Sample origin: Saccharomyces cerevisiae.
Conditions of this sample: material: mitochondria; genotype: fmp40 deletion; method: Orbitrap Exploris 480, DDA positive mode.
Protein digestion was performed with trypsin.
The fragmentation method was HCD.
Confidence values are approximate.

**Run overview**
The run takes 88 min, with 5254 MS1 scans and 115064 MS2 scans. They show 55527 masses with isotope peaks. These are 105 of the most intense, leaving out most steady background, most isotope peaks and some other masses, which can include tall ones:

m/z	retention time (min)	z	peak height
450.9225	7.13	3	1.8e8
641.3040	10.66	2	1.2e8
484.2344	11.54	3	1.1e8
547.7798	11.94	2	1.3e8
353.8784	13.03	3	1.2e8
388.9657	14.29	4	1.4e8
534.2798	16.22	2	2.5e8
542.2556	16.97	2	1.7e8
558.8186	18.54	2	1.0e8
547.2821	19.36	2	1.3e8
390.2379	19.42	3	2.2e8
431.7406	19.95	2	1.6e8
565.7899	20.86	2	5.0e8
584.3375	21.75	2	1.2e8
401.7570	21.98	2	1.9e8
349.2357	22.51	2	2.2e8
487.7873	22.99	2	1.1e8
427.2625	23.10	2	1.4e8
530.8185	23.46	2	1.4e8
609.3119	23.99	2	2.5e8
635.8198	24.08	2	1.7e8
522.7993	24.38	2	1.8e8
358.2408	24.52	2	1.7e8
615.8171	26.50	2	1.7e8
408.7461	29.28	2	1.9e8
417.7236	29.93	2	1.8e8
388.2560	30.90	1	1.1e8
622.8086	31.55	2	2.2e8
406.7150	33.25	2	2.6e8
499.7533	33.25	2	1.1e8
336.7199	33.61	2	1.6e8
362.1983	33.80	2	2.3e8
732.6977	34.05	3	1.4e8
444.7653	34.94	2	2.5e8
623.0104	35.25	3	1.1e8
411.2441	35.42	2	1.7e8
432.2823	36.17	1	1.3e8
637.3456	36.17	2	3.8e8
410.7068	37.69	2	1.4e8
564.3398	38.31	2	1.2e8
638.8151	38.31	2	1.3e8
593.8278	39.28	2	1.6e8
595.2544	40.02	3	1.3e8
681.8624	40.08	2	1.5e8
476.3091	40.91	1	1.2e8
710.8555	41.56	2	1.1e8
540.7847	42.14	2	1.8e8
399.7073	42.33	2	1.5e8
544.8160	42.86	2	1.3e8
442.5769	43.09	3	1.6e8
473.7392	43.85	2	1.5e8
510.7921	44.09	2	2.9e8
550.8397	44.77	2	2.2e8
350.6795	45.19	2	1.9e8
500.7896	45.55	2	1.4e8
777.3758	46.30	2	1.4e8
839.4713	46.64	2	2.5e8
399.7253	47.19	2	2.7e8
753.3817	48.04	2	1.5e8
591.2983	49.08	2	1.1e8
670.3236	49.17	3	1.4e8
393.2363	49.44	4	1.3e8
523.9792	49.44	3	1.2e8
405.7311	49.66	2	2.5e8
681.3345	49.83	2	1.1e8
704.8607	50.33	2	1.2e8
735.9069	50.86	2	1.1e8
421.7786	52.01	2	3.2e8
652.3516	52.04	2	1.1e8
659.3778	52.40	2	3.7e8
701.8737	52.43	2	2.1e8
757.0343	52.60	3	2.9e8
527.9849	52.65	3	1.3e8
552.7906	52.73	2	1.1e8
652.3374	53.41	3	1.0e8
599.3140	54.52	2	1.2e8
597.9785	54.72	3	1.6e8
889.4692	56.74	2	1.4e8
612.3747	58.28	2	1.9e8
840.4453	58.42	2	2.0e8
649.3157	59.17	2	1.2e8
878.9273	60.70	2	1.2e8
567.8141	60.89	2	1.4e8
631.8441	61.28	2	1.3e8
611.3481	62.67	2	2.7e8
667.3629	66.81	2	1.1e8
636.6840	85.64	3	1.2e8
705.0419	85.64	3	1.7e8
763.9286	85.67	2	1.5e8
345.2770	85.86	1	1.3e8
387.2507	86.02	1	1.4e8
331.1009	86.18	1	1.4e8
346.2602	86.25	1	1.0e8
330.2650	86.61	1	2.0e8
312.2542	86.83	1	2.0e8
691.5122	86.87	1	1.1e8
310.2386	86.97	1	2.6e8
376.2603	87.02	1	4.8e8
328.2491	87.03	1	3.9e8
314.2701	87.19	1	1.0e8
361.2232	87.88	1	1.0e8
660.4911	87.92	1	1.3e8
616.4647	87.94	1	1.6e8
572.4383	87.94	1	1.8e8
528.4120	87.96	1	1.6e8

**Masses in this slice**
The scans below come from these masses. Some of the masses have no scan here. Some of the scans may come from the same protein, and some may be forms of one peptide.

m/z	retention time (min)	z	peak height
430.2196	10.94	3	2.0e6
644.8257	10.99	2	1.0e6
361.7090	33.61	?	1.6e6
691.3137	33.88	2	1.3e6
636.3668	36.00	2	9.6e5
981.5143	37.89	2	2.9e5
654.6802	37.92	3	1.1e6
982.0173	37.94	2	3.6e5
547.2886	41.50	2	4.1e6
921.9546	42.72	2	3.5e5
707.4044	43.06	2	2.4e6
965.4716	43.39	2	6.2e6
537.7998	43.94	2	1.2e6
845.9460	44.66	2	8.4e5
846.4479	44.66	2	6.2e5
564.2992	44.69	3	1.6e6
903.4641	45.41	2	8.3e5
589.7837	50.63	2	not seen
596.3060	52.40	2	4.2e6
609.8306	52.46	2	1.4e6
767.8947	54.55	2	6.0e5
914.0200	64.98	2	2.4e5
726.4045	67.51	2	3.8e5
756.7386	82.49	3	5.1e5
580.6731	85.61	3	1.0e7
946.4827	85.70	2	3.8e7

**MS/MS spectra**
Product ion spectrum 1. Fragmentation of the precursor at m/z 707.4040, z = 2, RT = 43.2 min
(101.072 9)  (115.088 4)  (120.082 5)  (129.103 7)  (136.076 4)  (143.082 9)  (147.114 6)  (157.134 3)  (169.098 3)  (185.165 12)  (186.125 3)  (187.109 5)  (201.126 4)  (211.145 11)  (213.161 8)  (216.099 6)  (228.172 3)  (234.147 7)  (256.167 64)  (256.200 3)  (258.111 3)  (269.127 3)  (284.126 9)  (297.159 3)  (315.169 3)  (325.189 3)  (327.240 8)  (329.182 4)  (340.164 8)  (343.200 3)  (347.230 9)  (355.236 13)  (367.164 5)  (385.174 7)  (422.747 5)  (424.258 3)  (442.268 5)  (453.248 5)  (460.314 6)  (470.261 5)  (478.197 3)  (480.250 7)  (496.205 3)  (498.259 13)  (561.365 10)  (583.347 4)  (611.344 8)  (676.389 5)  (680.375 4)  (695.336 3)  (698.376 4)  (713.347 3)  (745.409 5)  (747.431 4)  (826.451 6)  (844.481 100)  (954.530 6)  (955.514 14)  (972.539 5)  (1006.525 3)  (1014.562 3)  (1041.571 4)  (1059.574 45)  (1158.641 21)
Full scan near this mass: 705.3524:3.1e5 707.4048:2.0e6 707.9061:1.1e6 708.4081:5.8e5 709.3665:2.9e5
Marked peaks: Q immonium = 101.07; a2 = 115.09; y1-H2O = 129.10; b2 = 143.08; y1 = 147.11; internal-PA = 169.10; internal-IV-CO = 185.17; internal-VS = 187.11; internal-LS = 201.13; internal-IV = 213.16; internal-SQ = 216.10; a3 = 228.17; y2 = 234.15; b3 = 256.17; internal-PAD = 284.13; internal-QPA = 297.16; internal-VSQ = 315.17; a4 = 327.24; y3 = 347.23; b4 = 355.24; internal-PADT = 385.17; y8++ = 422.75; b5-H2O = 424.26; b5 = 442.27; y4 = 460.31; internal-PADTL = 498.26; y5 = 561.37; internal-PADTLL = 611.34; y6 = 676.39; y7 = 747.43; y8 = 844.48; y9-H2O = 954.53; y9-NH3 = 955.51; y9 = 972.54; y10-H2O = 1041.57; y10 = 1059.57; y11 = 1158.64
Potential peptides:
- AAIVSQPADTLLSK (high, 99%)
Source protein: Mitochondrial phosphate carrier protein (MIR1, P23641)

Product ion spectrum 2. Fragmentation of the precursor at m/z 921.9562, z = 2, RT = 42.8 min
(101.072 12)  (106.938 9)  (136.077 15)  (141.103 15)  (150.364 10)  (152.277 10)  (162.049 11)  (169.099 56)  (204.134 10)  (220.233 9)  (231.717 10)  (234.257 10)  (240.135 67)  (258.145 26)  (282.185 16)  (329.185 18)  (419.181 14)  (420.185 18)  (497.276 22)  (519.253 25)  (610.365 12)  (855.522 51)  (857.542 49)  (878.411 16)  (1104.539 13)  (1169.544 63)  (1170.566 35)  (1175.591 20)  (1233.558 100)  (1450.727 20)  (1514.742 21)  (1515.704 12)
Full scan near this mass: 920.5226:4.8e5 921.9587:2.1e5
Marked peaks: Q immonium = 101.07; Y immonium = 136.08; b2-H2O = 169.10; b3-H2O = 240.14; b3 = 258.15; internal-PAI = 282.19; b4 = 329.19; b6 = 497.28; b7 = 610.37; y10 = 1233.56; y13-CH4SO = 1450.73; y13 = 1514.74
Potential peptides:
- VSAAPAIPQYSVSDYM(+15.99)K (fairly high, 85%)
- something else (very low, 15%)
Source protein: Mitochondrial phosphate carrier protein (MIR1, P23641)

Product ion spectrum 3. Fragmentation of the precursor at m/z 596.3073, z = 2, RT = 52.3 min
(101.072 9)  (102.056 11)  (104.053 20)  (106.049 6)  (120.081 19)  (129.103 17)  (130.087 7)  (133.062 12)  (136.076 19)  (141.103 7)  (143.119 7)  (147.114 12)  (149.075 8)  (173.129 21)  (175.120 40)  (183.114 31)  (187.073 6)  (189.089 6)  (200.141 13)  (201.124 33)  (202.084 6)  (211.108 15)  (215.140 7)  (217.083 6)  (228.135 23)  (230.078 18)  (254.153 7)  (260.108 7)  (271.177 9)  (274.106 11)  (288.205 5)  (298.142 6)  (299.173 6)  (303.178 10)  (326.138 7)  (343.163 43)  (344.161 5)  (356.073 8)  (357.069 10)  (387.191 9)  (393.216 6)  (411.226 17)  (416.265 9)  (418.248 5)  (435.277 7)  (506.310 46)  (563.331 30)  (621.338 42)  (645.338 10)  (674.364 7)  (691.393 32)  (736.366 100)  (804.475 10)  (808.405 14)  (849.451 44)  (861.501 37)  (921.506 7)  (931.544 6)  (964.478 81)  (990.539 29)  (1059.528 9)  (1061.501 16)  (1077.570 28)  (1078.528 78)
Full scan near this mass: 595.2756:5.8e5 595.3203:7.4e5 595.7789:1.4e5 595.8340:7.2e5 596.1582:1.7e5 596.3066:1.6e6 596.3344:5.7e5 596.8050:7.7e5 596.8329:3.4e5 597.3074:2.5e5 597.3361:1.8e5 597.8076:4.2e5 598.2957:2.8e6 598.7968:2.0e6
Marked peaks: F immonium = 120.08; y1 = 175.12; internal-DA = 187.07; a2 = 200.14; internal-ND-CO = 202.08; b2-NH3 = 211.11; b2 = 228.14; internal-ND = 230.08; y2-NH3 = 271.18; y2 = 288.21; b3-NH3 = 326.14; b3 = 343.16; y3-NH3 = 418.25; y3 = 435.28; y4 = 506.31; y5 = 621.34; y6 = 736.37; y7 = 849.45; y8 = 964.48; y9-NH3 = 1061.50; y9 = 1078.53
Potential peptides:
- INDIDDAFLR (high, 99%)
Source protein: Outer mitochondrial transmembrane helix translocase (MSP1, P28737)
Another precursor seems to contribute: LSEGLQFLQR, 2+, precursor 595.83. Ions: b2 = 201.12; y2 = 303.18; b4 = 387.19; y3 = 416.27; y4 = 563.33; y5 = 691.39; y6 = 804.48; y7 = 861.50; y8 = 990.54; y9 = 1077.57

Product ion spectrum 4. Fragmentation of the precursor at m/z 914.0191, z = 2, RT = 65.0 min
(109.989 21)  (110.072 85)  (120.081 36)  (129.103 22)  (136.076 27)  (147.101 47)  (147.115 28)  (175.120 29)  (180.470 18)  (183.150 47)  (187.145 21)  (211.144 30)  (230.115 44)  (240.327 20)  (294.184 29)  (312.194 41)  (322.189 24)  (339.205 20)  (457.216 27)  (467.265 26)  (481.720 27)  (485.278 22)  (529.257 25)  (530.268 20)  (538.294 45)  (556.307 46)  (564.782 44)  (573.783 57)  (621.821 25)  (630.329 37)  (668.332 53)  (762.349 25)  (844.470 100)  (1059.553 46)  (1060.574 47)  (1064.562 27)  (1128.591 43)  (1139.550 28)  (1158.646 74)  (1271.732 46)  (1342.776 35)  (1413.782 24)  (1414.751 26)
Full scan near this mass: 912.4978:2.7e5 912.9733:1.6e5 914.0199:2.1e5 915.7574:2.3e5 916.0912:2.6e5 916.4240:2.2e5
Against scan 1, the neutral mass is about 413.23 Da heavier. Shared peaks include that scan's y1, y8, y10 and y11. Shifted by that mass: scan 1's b2 to 556.31 (b7 here).
Marked peaks: y1-H2O = 129.10; y1 = 147.12; b3 = 230.12; b6-H2O = 467.27; b6 = 485.28; b7-H2O = 538.29; b7 = 556.31; y8 = 844.47; y10 = 1059.55; y11 = 1158.65; y12 = 1271.73; y13 = 1342.78; y14 = 1413.78
Potential peptides:
- TAGLAAAIVSQPADTLLSK (fairly high, 90%)
Source protein: Mitochondrial phosphate carrier protein (MIR1, P23641)

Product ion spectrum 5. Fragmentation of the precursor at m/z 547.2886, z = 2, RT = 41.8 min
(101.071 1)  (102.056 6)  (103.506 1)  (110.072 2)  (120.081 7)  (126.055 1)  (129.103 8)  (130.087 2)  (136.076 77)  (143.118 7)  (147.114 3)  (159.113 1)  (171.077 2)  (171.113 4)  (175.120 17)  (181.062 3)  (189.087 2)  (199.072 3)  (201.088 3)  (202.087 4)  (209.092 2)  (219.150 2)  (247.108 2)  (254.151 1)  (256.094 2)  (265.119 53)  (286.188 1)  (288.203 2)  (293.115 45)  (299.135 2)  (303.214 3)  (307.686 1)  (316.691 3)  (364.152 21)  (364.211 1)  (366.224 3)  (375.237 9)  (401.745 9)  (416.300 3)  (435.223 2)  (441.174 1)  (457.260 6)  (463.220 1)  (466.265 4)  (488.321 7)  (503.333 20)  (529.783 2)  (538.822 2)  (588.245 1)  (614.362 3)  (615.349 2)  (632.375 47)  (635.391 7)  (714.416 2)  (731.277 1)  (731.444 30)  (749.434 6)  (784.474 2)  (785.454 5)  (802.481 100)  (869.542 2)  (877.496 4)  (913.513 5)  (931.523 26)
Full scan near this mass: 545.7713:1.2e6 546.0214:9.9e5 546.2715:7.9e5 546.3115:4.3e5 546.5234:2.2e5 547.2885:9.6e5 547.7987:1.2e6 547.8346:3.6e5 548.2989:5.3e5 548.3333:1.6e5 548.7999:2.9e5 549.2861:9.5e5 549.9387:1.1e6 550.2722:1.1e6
Marked peaks: a1 = 102.06; F immonium = 120.08; y1 = 175.12; a2 = 189.09; b2-H2O = 199.07; b3-H2O = 256.09; y2 = 288.20; y3 = 375.24; b5-H2O = 441.17; y4 = 488.32; b6-H2O = 588.25; y5 = 635.39; y6 = 749.43; y8 = 877.50
Potential peptides:
- ESGANFISIR (fairly high, 90%)
Source protein: Outer mitochondrial transmembrane helix translocase (MSP1, P28737)

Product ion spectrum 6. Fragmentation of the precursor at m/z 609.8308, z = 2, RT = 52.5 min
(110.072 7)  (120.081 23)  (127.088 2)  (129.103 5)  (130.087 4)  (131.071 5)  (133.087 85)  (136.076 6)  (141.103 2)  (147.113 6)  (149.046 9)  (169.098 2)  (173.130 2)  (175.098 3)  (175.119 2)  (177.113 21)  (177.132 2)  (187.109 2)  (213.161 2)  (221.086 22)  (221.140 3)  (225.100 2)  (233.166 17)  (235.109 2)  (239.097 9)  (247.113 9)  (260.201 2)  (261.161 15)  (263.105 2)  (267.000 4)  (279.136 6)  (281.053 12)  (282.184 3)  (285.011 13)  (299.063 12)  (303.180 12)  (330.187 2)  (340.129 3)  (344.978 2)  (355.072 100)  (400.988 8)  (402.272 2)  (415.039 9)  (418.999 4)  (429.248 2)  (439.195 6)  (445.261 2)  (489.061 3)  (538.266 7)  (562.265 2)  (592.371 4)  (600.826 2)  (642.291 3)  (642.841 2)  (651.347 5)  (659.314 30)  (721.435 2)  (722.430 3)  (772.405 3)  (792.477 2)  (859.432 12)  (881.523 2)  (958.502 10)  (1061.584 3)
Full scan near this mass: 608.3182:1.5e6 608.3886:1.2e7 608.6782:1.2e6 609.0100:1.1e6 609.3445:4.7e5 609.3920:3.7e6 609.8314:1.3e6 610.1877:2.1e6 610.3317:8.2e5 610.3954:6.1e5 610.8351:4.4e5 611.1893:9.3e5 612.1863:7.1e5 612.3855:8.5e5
Marked peaks: F immonium = 120.08; y1 = 175.12; a2 = 233.17; b2 = 261.16; y2 = 303.18; b4-H2O = 429.25; y5 = 562.27; precursor-H2O++ = 600.83; y6-NH3 = 642.29; y6 = 659.31; y7 = 772.41; y8 = 859.43; y9 = 958.50
Potential peptides:
- FLVSLPGSDQR (high, 99%)
Source protein: Outer mitochondrial transmembrane helix translocase (MSP1, P28737)

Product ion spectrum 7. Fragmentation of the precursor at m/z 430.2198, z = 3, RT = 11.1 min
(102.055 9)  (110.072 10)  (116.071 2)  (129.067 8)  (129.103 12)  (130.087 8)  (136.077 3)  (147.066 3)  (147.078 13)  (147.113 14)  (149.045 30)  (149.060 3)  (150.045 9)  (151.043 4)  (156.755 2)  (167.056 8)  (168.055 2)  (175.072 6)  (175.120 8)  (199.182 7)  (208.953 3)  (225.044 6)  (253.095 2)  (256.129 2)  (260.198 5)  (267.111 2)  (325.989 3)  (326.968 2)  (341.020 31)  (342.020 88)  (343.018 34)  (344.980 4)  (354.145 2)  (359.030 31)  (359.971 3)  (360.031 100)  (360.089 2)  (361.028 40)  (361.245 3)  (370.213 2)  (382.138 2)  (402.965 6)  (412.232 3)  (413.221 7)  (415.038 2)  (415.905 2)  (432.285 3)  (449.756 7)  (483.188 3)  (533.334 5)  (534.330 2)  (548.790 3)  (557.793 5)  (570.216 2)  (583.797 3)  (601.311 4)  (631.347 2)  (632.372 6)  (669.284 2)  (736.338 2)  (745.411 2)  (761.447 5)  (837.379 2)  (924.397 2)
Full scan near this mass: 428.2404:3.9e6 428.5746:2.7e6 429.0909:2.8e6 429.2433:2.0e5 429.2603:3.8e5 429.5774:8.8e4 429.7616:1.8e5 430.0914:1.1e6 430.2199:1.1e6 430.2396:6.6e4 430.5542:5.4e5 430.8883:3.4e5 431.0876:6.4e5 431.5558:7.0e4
Marked peaks: E immonium = 102.06; H immonium = 110.07; y1-H2O = 129.10; y1-NH3 = 130.09; a2 = 147.08; y1 = 147.11; b2 = 175.07; y2 = 260.20; y3 = 361.25; y4 = 432.29; y8++ = 449.76; y5 = 533.33; y10-H2O++ = 548.79; y10++ = 557.79; y11++ = 601.31; y7 = 761.45
Potential peptides:
- SSTDHEVTATLK (fairly high, 90%)
Source protein: Outer mitochondrial transmembrane helix translocase (MSP1, P28737)

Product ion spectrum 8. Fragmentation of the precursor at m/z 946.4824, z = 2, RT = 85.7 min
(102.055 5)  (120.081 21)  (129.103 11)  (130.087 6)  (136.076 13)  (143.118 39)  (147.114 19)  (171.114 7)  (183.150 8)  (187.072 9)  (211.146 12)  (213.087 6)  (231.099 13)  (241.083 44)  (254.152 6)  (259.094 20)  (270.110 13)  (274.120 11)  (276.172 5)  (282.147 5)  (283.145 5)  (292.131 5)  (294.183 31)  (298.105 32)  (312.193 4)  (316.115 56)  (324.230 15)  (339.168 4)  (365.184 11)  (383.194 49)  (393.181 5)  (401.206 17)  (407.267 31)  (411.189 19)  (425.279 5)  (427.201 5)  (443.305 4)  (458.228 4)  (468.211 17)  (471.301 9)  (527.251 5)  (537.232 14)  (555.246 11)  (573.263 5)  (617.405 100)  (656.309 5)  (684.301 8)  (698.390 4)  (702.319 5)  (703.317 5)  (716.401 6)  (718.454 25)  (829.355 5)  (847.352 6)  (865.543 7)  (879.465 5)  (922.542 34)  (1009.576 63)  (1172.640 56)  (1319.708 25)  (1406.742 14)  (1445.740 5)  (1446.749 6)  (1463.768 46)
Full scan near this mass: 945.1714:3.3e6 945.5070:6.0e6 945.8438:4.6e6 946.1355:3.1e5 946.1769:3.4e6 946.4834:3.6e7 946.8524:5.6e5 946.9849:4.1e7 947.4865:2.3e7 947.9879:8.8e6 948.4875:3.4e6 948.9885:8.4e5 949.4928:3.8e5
Marked peaks: a1 = 102.06; F immonium = 120.08; y1-H2O = 129.10; y1-NH3 = 130.09; Y immonium = 136.08; internal-GI-CO = 143.12; y1 = 147.11; internal-GI = 171.11; internal-PI-CO = 183.15; internal-EG = 187.07; internal-PI = 211.15; a2 = 231.10; b2-H2O = 241.08; b2 = 259.09; internal-GSF-H2O = 274.12; y2-H2O = 276.17; internal-GSF = 292.13; y2 = 294.18; b3-H2O = 298.11; internal-TPI = 312.19; b3 = 316.12; internal-PIL = 324.23; internal-SGFT = 393.18; y3 = 407.27; b4-H2O = 411.19; internal-TPIL = 425.28; b5-H2O = 468.21; internal-PILF = 471.30; b6-H2O = 555.25; y5 = 617.41; b7-H2O = 702.32; y6 = 718.45; y8 = 922.54; y9 = 1009.58; y10 = 1172.64; y11 = 1319.71; y12 = 1406.74; y13-H2O = 1445.74; y13-NH3 = 1446.75; y13 = 1463.77
Potential peptides:
- EEGIGSFYSGFTPILFK (high, 99%)
Source protein: Mitochondrial phosphate carrier protein (MIR1, P23641)

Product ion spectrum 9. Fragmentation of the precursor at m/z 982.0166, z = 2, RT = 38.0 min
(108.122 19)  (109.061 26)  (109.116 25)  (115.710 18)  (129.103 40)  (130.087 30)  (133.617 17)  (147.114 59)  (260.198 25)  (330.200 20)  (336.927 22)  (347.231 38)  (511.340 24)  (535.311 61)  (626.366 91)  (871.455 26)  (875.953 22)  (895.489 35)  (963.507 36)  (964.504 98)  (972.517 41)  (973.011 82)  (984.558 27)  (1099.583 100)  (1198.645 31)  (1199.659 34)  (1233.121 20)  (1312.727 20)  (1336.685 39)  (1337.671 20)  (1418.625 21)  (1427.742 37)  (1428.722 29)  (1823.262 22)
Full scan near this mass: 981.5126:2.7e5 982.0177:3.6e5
Marked peaks: y1-H2O = 129.10; y1-NH3 = 130.09; y1 = 147.11; y2 = 260.20; y3-NH3 = 330.20; y3 = 347.23; b4 = 511.34; y5 = 535.31; b5 = 626.37; b8 = 871.46; precursor-H2O++ = 972.52; precursor-NH3++ = 973.01; b9 = 984.56; b10 = 1099.58; b11 = 1198.65; b11 13C = 1199.66; y13 = 1336.69; b13 = 1427.74
Potential peptides:
- RQLIDSGTIDVNDTSSLK via the M+1 peak (high, 99%)
Source protein: Outer mitochondrial transmembrane helix translocase (MSP1, P28737)

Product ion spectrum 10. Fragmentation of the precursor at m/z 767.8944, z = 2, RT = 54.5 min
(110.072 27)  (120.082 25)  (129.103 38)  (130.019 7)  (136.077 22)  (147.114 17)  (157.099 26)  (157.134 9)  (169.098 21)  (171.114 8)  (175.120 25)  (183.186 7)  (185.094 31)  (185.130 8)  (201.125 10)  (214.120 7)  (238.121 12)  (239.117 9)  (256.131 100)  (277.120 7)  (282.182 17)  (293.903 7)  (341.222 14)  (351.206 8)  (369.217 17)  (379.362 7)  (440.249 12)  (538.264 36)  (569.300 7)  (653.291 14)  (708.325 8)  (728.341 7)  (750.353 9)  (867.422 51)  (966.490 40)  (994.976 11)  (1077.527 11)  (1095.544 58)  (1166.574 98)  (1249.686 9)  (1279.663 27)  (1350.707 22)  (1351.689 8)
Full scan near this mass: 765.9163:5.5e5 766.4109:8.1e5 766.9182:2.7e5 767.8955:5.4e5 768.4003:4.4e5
Marked peaks: Y immonium = 136.08; a2 = 157.10; internal-AL-CO = 157.13; internal-PA = 169.10; y1 = 175.12; b2 = 185.09; internal-AL = 185.13; internal-VT = 201.13; b3-H2O = 238.12; b3 = 256.13; internal-PAL = 282.18; a4 = 341.22; b4-H2O = 351.21; b4 = 369.22; b5 = 440.25; y4 = 538.26; b6 = 569.30; y5 = 653.29; y7 = 867.42; y8 = 966.49; y9-H2O = 1077.53; y9 = 1095.54; y10 = 1166.57; y11 = 1279.66; y12 = 1350.71
Potential peptides:
- SPALAEVTLDAYER (high, 99%)
Source protein: Outer mitochondrial transmembrane helix translocase (MSP1, P28737)

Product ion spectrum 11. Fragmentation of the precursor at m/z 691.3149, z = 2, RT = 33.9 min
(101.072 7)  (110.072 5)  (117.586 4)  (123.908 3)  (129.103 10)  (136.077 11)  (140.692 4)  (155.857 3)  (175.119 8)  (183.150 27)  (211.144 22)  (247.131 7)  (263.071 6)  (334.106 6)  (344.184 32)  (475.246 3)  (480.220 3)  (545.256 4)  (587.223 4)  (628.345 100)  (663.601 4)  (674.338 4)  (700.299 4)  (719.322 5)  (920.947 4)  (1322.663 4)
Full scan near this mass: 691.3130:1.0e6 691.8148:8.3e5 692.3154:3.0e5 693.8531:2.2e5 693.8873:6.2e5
Marked peaks: Q immonium = 101.07; y2 = 247.13; b2 = 263.07; b3 = 334.11; y3 = 344.18
Potential peptides:
- M(+15.99)DATSTLSSQPLD (fairly high, 90%)
Source protein: Outer mitochondrial transmembrane helix translocase (MSP1, P28737)

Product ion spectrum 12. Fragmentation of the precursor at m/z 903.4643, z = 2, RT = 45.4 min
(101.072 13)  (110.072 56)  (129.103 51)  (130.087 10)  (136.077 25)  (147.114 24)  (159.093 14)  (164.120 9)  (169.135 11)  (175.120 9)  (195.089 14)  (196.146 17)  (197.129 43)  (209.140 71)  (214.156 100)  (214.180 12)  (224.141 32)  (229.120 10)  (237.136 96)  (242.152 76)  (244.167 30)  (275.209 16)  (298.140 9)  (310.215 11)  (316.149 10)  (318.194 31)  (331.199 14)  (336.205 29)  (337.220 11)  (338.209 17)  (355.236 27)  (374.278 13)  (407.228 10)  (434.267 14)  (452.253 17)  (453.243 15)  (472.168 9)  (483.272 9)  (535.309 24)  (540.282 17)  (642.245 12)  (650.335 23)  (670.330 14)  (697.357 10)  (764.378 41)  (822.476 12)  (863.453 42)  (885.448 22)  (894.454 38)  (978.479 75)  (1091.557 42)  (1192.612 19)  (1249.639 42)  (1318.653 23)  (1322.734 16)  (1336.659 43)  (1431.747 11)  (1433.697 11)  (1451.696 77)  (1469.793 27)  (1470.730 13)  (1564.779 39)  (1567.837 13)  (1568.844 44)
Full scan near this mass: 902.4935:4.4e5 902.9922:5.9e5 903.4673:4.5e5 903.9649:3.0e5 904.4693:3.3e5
Marked peaks: a1 = 101.07; y1-H2O = 129.10; y1-NH3 = 130.09; y1 = 147.11; a2 = 214.16; b2-H2O = 224.14; internal-ID = 229.12; b2 = 242.15; b3-NH3 = 338.21; b3 = 355.24; y4 = 434.27; b4-H2O = 452.25; y5 = 535.31; y6 = 650.34; b7-H2O = 697.36; y7 = 764.38; y8 = 863.45; precursor-H2O++ = 894.45; y9 = 978.48; y10 = 1091.56; y11 = 1192.61; y12 = 1249.64; y13-H2O = 1318.65; y13 = 1336.66; y14 = 1451.70; y15 = 1564.78
Potential peptides:
- QLIDSGTIDVNDTSSLK (high, 99%)
Source protein: Outer mitochondrial transmembrane helix translocase (MSP1, P28737)

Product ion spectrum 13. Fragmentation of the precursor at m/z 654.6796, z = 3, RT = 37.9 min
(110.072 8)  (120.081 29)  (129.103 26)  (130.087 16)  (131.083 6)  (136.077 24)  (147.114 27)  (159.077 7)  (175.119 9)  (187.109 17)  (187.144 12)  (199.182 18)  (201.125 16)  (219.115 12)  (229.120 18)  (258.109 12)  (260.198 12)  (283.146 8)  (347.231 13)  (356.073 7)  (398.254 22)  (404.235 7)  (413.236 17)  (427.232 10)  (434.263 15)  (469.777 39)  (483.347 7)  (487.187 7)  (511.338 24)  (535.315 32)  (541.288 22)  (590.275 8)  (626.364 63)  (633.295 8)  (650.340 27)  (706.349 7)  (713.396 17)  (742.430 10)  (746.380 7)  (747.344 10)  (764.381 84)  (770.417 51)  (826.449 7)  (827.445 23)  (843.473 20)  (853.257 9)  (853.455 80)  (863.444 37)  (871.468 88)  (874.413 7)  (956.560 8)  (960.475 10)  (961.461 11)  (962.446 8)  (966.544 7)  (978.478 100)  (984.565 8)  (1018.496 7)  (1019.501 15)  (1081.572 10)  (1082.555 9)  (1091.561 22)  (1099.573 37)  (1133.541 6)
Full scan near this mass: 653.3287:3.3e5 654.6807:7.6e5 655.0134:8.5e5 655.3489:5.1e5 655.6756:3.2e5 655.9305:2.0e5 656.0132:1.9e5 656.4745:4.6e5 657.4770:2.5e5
Compared with scan 12, this peptide measures about 156.10 Da heavier. Shared peaks include scan 12's y1, y4, y5, y6, y7, y8, y9 and y10. Shifted by that mass: that scan's b2 to 398.25 (b3 here), b3 to 511.34 (b4 here).
Marked peaks: y1-H2O = 129.10; y1-NH3 = 130.09; internal-GT-CO = 131.08; y1 = 147.11; internal-GT = 159.08; internal-SL = 201.13; internal-ID = 229.12; y2 = 260.20; y3 = 347.23; b3 = 398.25; b8-H2O++ = 427.23; y4 = 434.26; b4 = 511.34; y5 = 535.32; b10-H2O++ = 541.29; b5 = 626.36; y6 = 650.34; b6 = 713.40; y7-H2O = 746.38; y7 = 764.38; b7 = 770.42; a8 = 843.47; b8-H2O = 853.46; y8 = 863.44; b8 = 871.47; y9-H2O = 960.48; y9-NH3 = 961.46; b9-H2O = 966.54; y9 = 978.48; b10-H2O = 1081.57; b10-NH3 = 1082.56; y10 = 1091.56; b10 = 1099.57
Potential peptides:
- RQLIDSGTIDVNDTSSLK (high, 99%)
Source protein: Outer mitochondrial transmembrane helix translocase (MSP1, P28737)

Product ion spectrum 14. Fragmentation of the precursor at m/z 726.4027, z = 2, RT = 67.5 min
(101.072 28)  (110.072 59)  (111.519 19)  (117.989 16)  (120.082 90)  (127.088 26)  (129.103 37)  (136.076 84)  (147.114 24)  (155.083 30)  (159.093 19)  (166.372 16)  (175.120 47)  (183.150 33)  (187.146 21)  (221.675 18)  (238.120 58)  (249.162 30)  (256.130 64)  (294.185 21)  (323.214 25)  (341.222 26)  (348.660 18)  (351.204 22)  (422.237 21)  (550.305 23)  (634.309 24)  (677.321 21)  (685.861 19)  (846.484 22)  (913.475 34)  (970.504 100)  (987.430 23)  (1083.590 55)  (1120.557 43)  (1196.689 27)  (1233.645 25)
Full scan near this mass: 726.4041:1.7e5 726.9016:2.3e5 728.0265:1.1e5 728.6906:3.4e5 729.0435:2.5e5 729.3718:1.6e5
Marked peaks: Q immonium = 101.07; F immonium = 120.08; a2 = 127.09; y1-H2O = 129.10; Y immonium = 136.08; y1 = 147.11; b2 = 155.08; b3-H2O = 238.12; b3 = 256.13; y2 = 294.19; b4-H2O = 351.20; y4 = 422.24; y5 = 550.31; y8 = 913.48; y9 = 970.50; y10 = 1083.59; y11 = 1196.69
Potential peptides:
- GPTLLGYSIQGAFK (high, 99%)
Source protein: Mitochondrial phosphate carrier protein (MIR1, P23641)

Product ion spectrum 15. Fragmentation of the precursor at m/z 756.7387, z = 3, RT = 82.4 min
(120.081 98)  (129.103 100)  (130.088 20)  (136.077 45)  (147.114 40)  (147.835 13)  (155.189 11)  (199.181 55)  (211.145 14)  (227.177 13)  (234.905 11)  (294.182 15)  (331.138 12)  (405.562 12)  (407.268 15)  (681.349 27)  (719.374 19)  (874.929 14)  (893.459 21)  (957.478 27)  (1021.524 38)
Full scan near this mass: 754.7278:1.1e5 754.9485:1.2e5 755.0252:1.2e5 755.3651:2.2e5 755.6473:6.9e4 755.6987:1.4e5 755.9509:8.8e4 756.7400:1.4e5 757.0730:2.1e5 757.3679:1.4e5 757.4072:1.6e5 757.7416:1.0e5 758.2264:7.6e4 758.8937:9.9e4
Marked peaks: F immonium = 120.08; y1-H2O = 129.10; y1-NH3 = 130.09; Y immonium = 136.08; y1 = 147.11; a2 = 199.18; internal-PI = 211.15; b2 = 227.18; y2 = 294.18; y3 = 407.27; y18+++ = 681.35; b16++ = 874.93; y17++ = 957.48; y18++ = 1021.52
Potential peptides:
- ILKEEGIGSFYSGFTPILFK with a sodium ion in place of a proton (+21.982 Da) (unlocalised) (low, 40%)
- something else (low, 60%)
Source protein: Mitochondrial phosphate carrier protein (MIR1, P23641), if the peptide is right

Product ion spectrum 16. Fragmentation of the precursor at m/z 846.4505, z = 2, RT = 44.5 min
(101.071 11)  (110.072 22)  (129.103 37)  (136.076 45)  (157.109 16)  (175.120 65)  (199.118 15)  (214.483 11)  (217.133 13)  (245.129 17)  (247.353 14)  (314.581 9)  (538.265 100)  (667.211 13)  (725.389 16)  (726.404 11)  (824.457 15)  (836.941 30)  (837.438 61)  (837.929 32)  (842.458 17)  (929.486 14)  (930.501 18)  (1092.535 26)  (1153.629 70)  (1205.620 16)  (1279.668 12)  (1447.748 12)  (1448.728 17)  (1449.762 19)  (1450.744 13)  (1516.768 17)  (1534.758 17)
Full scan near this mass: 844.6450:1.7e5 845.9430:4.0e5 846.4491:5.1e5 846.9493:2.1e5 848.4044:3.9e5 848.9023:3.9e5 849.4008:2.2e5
Marked peaks: Y immonium = 136.08; y1-H2O = 157.11; y1 = 175.12; y4 = 538.27; b7 = 725.39; b8 = 824.46; precursor-H2O++ = 836.94; precursor-NH3++ = 837.44; b11 = 1153.63; y11 = 1279.67; y13 = 1447.75; b14 = 1516.77; y14 = 1534.76
Potential peptides:
- RSPALAEVTLDAYER via the M+1 peak (high, 99%)
Source protein: Outer mitochondrial transmembrane helix translocase (MSP1, P28737)

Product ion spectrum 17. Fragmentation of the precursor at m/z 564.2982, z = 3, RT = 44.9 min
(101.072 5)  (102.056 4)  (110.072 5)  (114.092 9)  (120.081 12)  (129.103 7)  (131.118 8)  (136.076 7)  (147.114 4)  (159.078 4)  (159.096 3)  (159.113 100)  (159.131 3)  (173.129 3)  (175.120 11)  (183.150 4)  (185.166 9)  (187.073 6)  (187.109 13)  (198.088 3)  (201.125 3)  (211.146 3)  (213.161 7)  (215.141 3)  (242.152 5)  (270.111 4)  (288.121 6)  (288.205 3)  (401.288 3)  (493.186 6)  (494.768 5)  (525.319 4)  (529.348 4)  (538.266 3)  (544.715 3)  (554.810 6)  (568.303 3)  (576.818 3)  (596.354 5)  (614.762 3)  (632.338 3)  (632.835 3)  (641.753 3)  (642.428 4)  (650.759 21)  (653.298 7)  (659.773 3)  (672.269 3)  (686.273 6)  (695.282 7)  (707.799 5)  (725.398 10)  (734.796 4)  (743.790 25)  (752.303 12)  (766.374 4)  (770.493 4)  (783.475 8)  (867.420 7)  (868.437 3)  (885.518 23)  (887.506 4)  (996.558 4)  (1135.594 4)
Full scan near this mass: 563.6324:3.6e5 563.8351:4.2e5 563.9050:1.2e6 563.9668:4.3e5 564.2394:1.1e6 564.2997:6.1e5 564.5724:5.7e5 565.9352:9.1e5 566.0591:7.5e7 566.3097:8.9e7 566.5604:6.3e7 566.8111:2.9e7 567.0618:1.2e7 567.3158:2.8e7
Compared with scan 10, this peptide measures about 156.10 Da heavier. The peaks in common include scan 10's y1, y4, y5 and y7. Shifted by that mass: that scan's b4 to 525.32 (b5 here), b5 to 596.35 (b6 here), b6 to 725.40 (b7 here).
Marked peaks: E immonium = 102.06; Y immonium = 136.08; y1 = 175.12; b5 = 525.32; y4 = 538.27; b11-H2O++ = 568.30; b6 = 596.35; y5 = 653.30; b7 = 725.40; y6 = 766.37; y7 = 867.42
Potential peptides:
- RSPALAEVTLDAYER (fairly high, 90%)
Source protein: Outer mitochondrial transmembrane helix translocase (MSP1, P28737)
Another precursor seems to contribute: LQDQLQLIR, 2+, precursor 563.84. Ions: b2 = 242.15; y2 = 288.21; y3 = 401.29; y4 = 529.35; y5 = 642.43; y6 = 770.49; y7 = 885.52

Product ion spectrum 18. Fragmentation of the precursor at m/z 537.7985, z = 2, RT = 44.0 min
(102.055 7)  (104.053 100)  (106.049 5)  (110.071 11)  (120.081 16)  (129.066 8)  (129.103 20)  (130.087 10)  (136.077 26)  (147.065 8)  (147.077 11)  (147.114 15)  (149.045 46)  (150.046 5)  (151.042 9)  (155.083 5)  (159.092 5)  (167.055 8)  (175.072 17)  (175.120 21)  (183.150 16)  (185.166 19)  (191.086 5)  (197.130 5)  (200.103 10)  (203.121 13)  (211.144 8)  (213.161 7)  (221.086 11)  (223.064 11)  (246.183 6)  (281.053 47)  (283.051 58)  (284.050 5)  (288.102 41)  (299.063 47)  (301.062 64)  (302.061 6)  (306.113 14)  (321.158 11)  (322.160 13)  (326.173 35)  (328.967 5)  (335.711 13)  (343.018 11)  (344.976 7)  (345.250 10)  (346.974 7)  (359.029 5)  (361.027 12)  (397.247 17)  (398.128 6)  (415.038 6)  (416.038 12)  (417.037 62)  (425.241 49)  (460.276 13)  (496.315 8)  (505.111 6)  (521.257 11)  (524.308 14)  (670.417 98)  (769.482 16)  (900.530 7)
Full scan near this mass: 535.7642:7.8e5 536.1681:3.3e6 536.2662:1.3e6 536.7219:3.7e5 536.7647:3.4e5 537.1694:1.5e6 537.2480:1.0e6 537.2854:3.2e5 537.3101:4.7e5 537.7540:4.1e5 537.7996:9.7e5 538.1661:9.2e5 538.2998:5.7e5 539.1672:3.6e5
Marked peaks: M immonium = 104.05; y1-H2O = 129.10; y1-NH3 = 130.09; a2 = 147.08; y1 = 147.11; b2 = 175.07; y2 = 246.18; b3-H2O = 288.10; b3 = 306.11; internal-PID = 326.17; y6++ = 335.71; y3 = 345.25; internal-VPID = 425.24; y4 = 460.28; internal-PIDVV = 524.31; y6 = 670.42; y7 = 769.48; y8 = 900.53
Potential peptides:
- SSMVPIDVVK (high, 99%)
Source protein: Mitochondrial phosphate carrier protein (MIR1, P23641)

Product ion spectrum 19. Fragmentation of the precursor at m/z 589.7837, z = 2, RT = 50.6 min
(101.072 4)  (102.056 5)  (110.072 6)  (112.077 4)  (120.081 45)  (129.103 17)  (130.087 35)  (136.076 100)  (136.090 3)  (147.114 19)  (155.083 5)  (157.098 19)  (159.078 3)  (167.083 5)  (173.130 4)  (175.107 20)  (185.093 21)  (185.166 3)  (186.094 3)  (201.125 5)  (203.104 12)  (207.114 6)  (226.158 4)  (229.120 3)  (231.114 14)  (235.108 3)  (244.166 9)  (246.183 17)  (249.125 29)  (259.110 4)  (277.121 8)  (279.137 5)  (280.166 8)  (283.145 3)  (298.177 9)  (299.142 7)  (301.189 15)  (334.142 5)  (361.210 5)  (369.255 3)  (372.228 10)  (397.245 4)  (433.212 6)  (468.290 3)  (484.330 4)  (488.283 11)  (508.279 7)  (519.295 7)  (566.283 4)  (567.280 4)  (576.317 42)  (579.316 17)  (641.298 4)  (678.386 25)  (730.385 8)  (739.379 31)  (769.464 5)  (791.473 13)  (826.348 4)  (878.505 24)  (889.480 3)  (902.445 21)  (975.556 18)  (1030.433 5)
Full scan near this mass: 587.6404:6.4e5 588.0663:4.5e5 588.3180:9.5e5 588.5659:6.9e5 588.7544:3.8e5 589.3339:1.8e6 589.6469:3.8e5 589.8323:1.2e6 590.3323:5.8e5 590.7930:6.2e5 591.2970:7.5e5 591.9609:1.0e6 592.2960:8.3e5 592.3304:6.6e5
Marked peaks: a1 = 102.06; F immonium = 120.08; y1-H2O = 129.10; y1-NH3 = 130.09; Y immonium = 136.08; y1 = 147.11; internal-GP = 155.08; y2-H2O = 226.16; y2 = 244.17; a2 = 249.13; b2-H2O = 259.11; b2 = 277.12; y3 = 301.19; y4 = 372.23; y5 = 519.30; y6 = 576.32; y7 = 739.38; y8 = 902.45
Potential peptides:
- EFYYGFAGPK (high, 99%)
Source protein: Mitochondrial phosphate carrier protein (MIR1, P23641)

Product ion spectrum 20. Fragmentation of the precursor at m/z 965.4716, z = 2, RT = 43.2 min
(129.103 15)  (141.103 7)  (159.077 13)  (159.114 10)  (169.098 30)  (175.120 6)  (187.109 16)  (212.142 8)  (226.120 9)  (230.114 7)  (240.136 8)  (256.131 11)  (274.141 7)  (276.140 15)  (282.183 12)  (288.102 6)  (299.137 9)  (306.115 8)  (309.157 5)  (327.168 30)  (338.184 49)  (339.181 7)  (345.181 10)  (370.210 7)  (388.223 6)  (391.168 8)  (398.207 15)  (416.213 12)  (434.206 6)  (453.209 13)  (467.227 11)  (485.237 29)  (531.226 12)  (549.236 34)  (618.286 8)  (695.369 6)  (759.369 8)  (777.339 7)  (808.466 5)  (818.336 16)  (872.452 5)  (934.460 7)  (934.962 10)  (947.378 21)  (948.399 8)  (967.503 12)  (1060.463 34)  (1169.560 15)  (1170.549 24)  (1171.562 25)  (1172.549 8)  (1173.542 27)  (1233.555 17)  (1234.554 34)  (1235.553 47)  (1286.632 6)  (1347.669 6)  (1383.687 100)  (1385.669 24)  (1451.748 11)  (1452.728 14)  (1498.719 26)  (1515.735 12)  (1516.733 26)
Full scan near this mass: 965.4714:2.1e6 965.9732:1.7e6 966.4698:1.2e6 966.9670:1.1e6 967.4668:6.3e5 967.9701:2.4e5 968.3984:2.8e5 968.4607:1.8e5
Compared with scan 2, the neutral mass is about 87.03 Da heavier. The peaks in common include scan 2's y10. Shifted by that mass: that scan's b3 to 345.18 (b4 here), b4 to 416.21 (b5 here).
Marked peaks: y1-H2O = 129.10; a2 = 159.11; b2-H2O = 169.10; b2 = 187.11; b3-H2O = 256.13; b3 = 274.14; y2-H2O = 276.14; b4-H2O = 327.17; b4 = 345.18; a5 = 388.22; b5-H2O = 398.21; b5 = 416.21; y10-CH4SO = 1169.56; y10 = 1233.56
Potential peptides:
- SVSAAPAIPQYSVSDYM(+15.99)K (fairly high, 90%)
Source protein: Mitochondrial phosphate carrier protein (MIR1, P23641)

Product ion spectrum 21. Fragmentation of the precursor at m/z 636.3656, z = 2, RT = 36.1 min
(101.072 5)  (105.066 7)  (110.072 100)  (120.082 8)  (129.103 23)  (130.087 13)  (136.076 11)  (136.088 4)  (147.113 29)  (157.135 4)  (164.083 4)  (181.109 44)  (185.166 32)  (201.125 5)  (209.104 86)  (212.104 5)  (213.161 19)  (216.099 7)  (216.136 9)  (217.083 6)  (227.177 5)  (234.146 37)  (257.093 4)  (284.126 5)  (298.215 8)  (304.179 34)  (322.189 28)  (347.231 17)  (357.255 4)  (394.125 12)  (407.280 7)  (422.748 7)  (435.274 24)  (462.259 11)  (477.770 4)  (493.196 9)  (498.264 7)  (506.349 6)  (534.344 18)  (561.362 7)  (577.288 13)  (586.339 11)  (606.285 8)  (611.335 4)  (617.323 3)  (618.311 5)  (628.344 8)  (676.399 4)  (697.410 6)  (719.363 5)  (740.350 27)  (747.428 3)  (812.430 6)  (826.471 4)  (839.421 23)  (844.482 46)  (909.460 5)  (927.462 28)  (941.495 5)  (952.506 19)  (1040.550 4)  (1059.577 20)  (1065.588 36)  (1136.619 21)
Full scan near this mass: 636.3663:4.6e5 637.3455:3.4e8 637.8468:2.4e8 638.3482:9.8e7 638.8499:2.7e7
Compared with scan 1, this peptide measures about 142.08 Da lighter. Recurring here: that scan's y2, y3, y5, y6, y7, y8, y8++ and y10. Shifted by that mass: scan 1's b4 to 213.16 (b2 here).
Marked peaks: Q immonium = 101.07; y1-H2O = 129.10; y1-NH3 = 130.09; y1 = 147.11; a2 = 185.17; b2 = 213.16; y2-H2O = 216.14; y2 = 234.15; internal-PAD = 284.13; y3 = 347.23; y8++ = 422.75; y9-H2O++ = 477.77; y5 = 561.36; y6 = 676.40; y7 = 747.43; y8-H2O = 826.47; y8 = 844.48; y10 = 1059.58
Potential peptides:
- IVSQPADTLLSK (high, 99%)
Source protein: Mitochondrial phosphate carrier protein (MIR1, P23641)

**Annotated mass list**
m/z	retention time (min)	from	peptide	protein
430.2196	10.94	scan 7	SSTDHEVTATLK	MSP1
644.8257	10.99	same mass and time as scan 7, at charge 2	SSTDHEVTATLK	MSP1
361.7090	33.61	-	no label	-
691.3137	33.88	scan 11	M(+15.99)DATSTLSSQPLD	MSP1
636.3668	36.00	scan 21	IVSQPADTLLSK	MIR1
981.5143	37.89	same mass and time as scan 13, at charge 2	RQLIDSGTIDVNDTSSLK	MSP1
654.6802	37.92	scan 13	RQLIDSGTIDVNDTSSLK	MSP1
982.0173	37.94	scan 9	RQLIDSGTIDVNDTSSLK via the M+1 peak	MSP1
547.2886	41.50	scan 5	ESGANFISIR	MSP1
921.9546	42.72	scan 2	VSAAPAIPQYSVSDYM(+15.99)K	MIR1
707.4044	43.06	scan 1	AAIVSQPADTLLSK	MIR1
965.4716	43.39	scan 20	SVSAAPAIPQYSVSDYM(+15.99)K	MIR1
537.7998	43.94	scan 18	SSMVPIDVVK	MIR1
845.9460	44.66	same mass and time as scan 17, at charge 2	RSPALAEVTLDAYER	MSP1
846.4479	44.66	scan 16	RSPALAEVTLDAYER via the M+1 peak	MSP1
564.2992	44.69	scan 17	RSPALAEVTLDAYER	MSP1
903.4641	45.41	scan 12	QLIDSGTIDVNDTSSLK	MSP1
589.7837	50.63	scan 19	EFYYGFAGPK	MIR1
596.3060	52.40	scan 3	INDIDDAFLR	MSP1
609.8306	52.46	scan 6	FLVSLPGSDQR	MSP1
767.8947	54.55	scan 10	SPALAEVTLDAYER	MSP1
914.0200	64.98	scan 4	TAGLAAAIVSQPADTLLSK	MIR1
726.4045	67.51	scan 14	GPTLLGYSIQGAFK	MIR1
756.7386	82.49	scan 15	ILKEEGIGSFYSGFTPILFK and a sodium ion in place of a proton (+21.982 Da), position not fixed by the fragments (only a guess)	MIR1, if the peptide is right
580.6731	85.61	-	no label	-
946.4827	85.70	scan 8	EEGIGSFYSGFTPILFK	MIR1

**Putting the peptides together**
- Scans 1, 2, 4, 8, 14, 18, 19, 20 and 21: 9 peptides of Mitochondrial phosphate carrier protein (MIR1, P23641). These scans cover residues 2-19, 33-42, 77-90, 163-179, 196-205 and 223-241 of its 311 residues. Scan 15 may belong here too.
- Scans 3, 5, 6, 7, 9, 10, 11, 12, 13, 16 and 17: 9 peptides of Outer mitochondrial transmembrane helix translocase (MSP1, P28737). These scans cover residues 60-74, 149-158, 202-213, 238-247, 253-263, 318-335 and 350-362 of its 362 residues.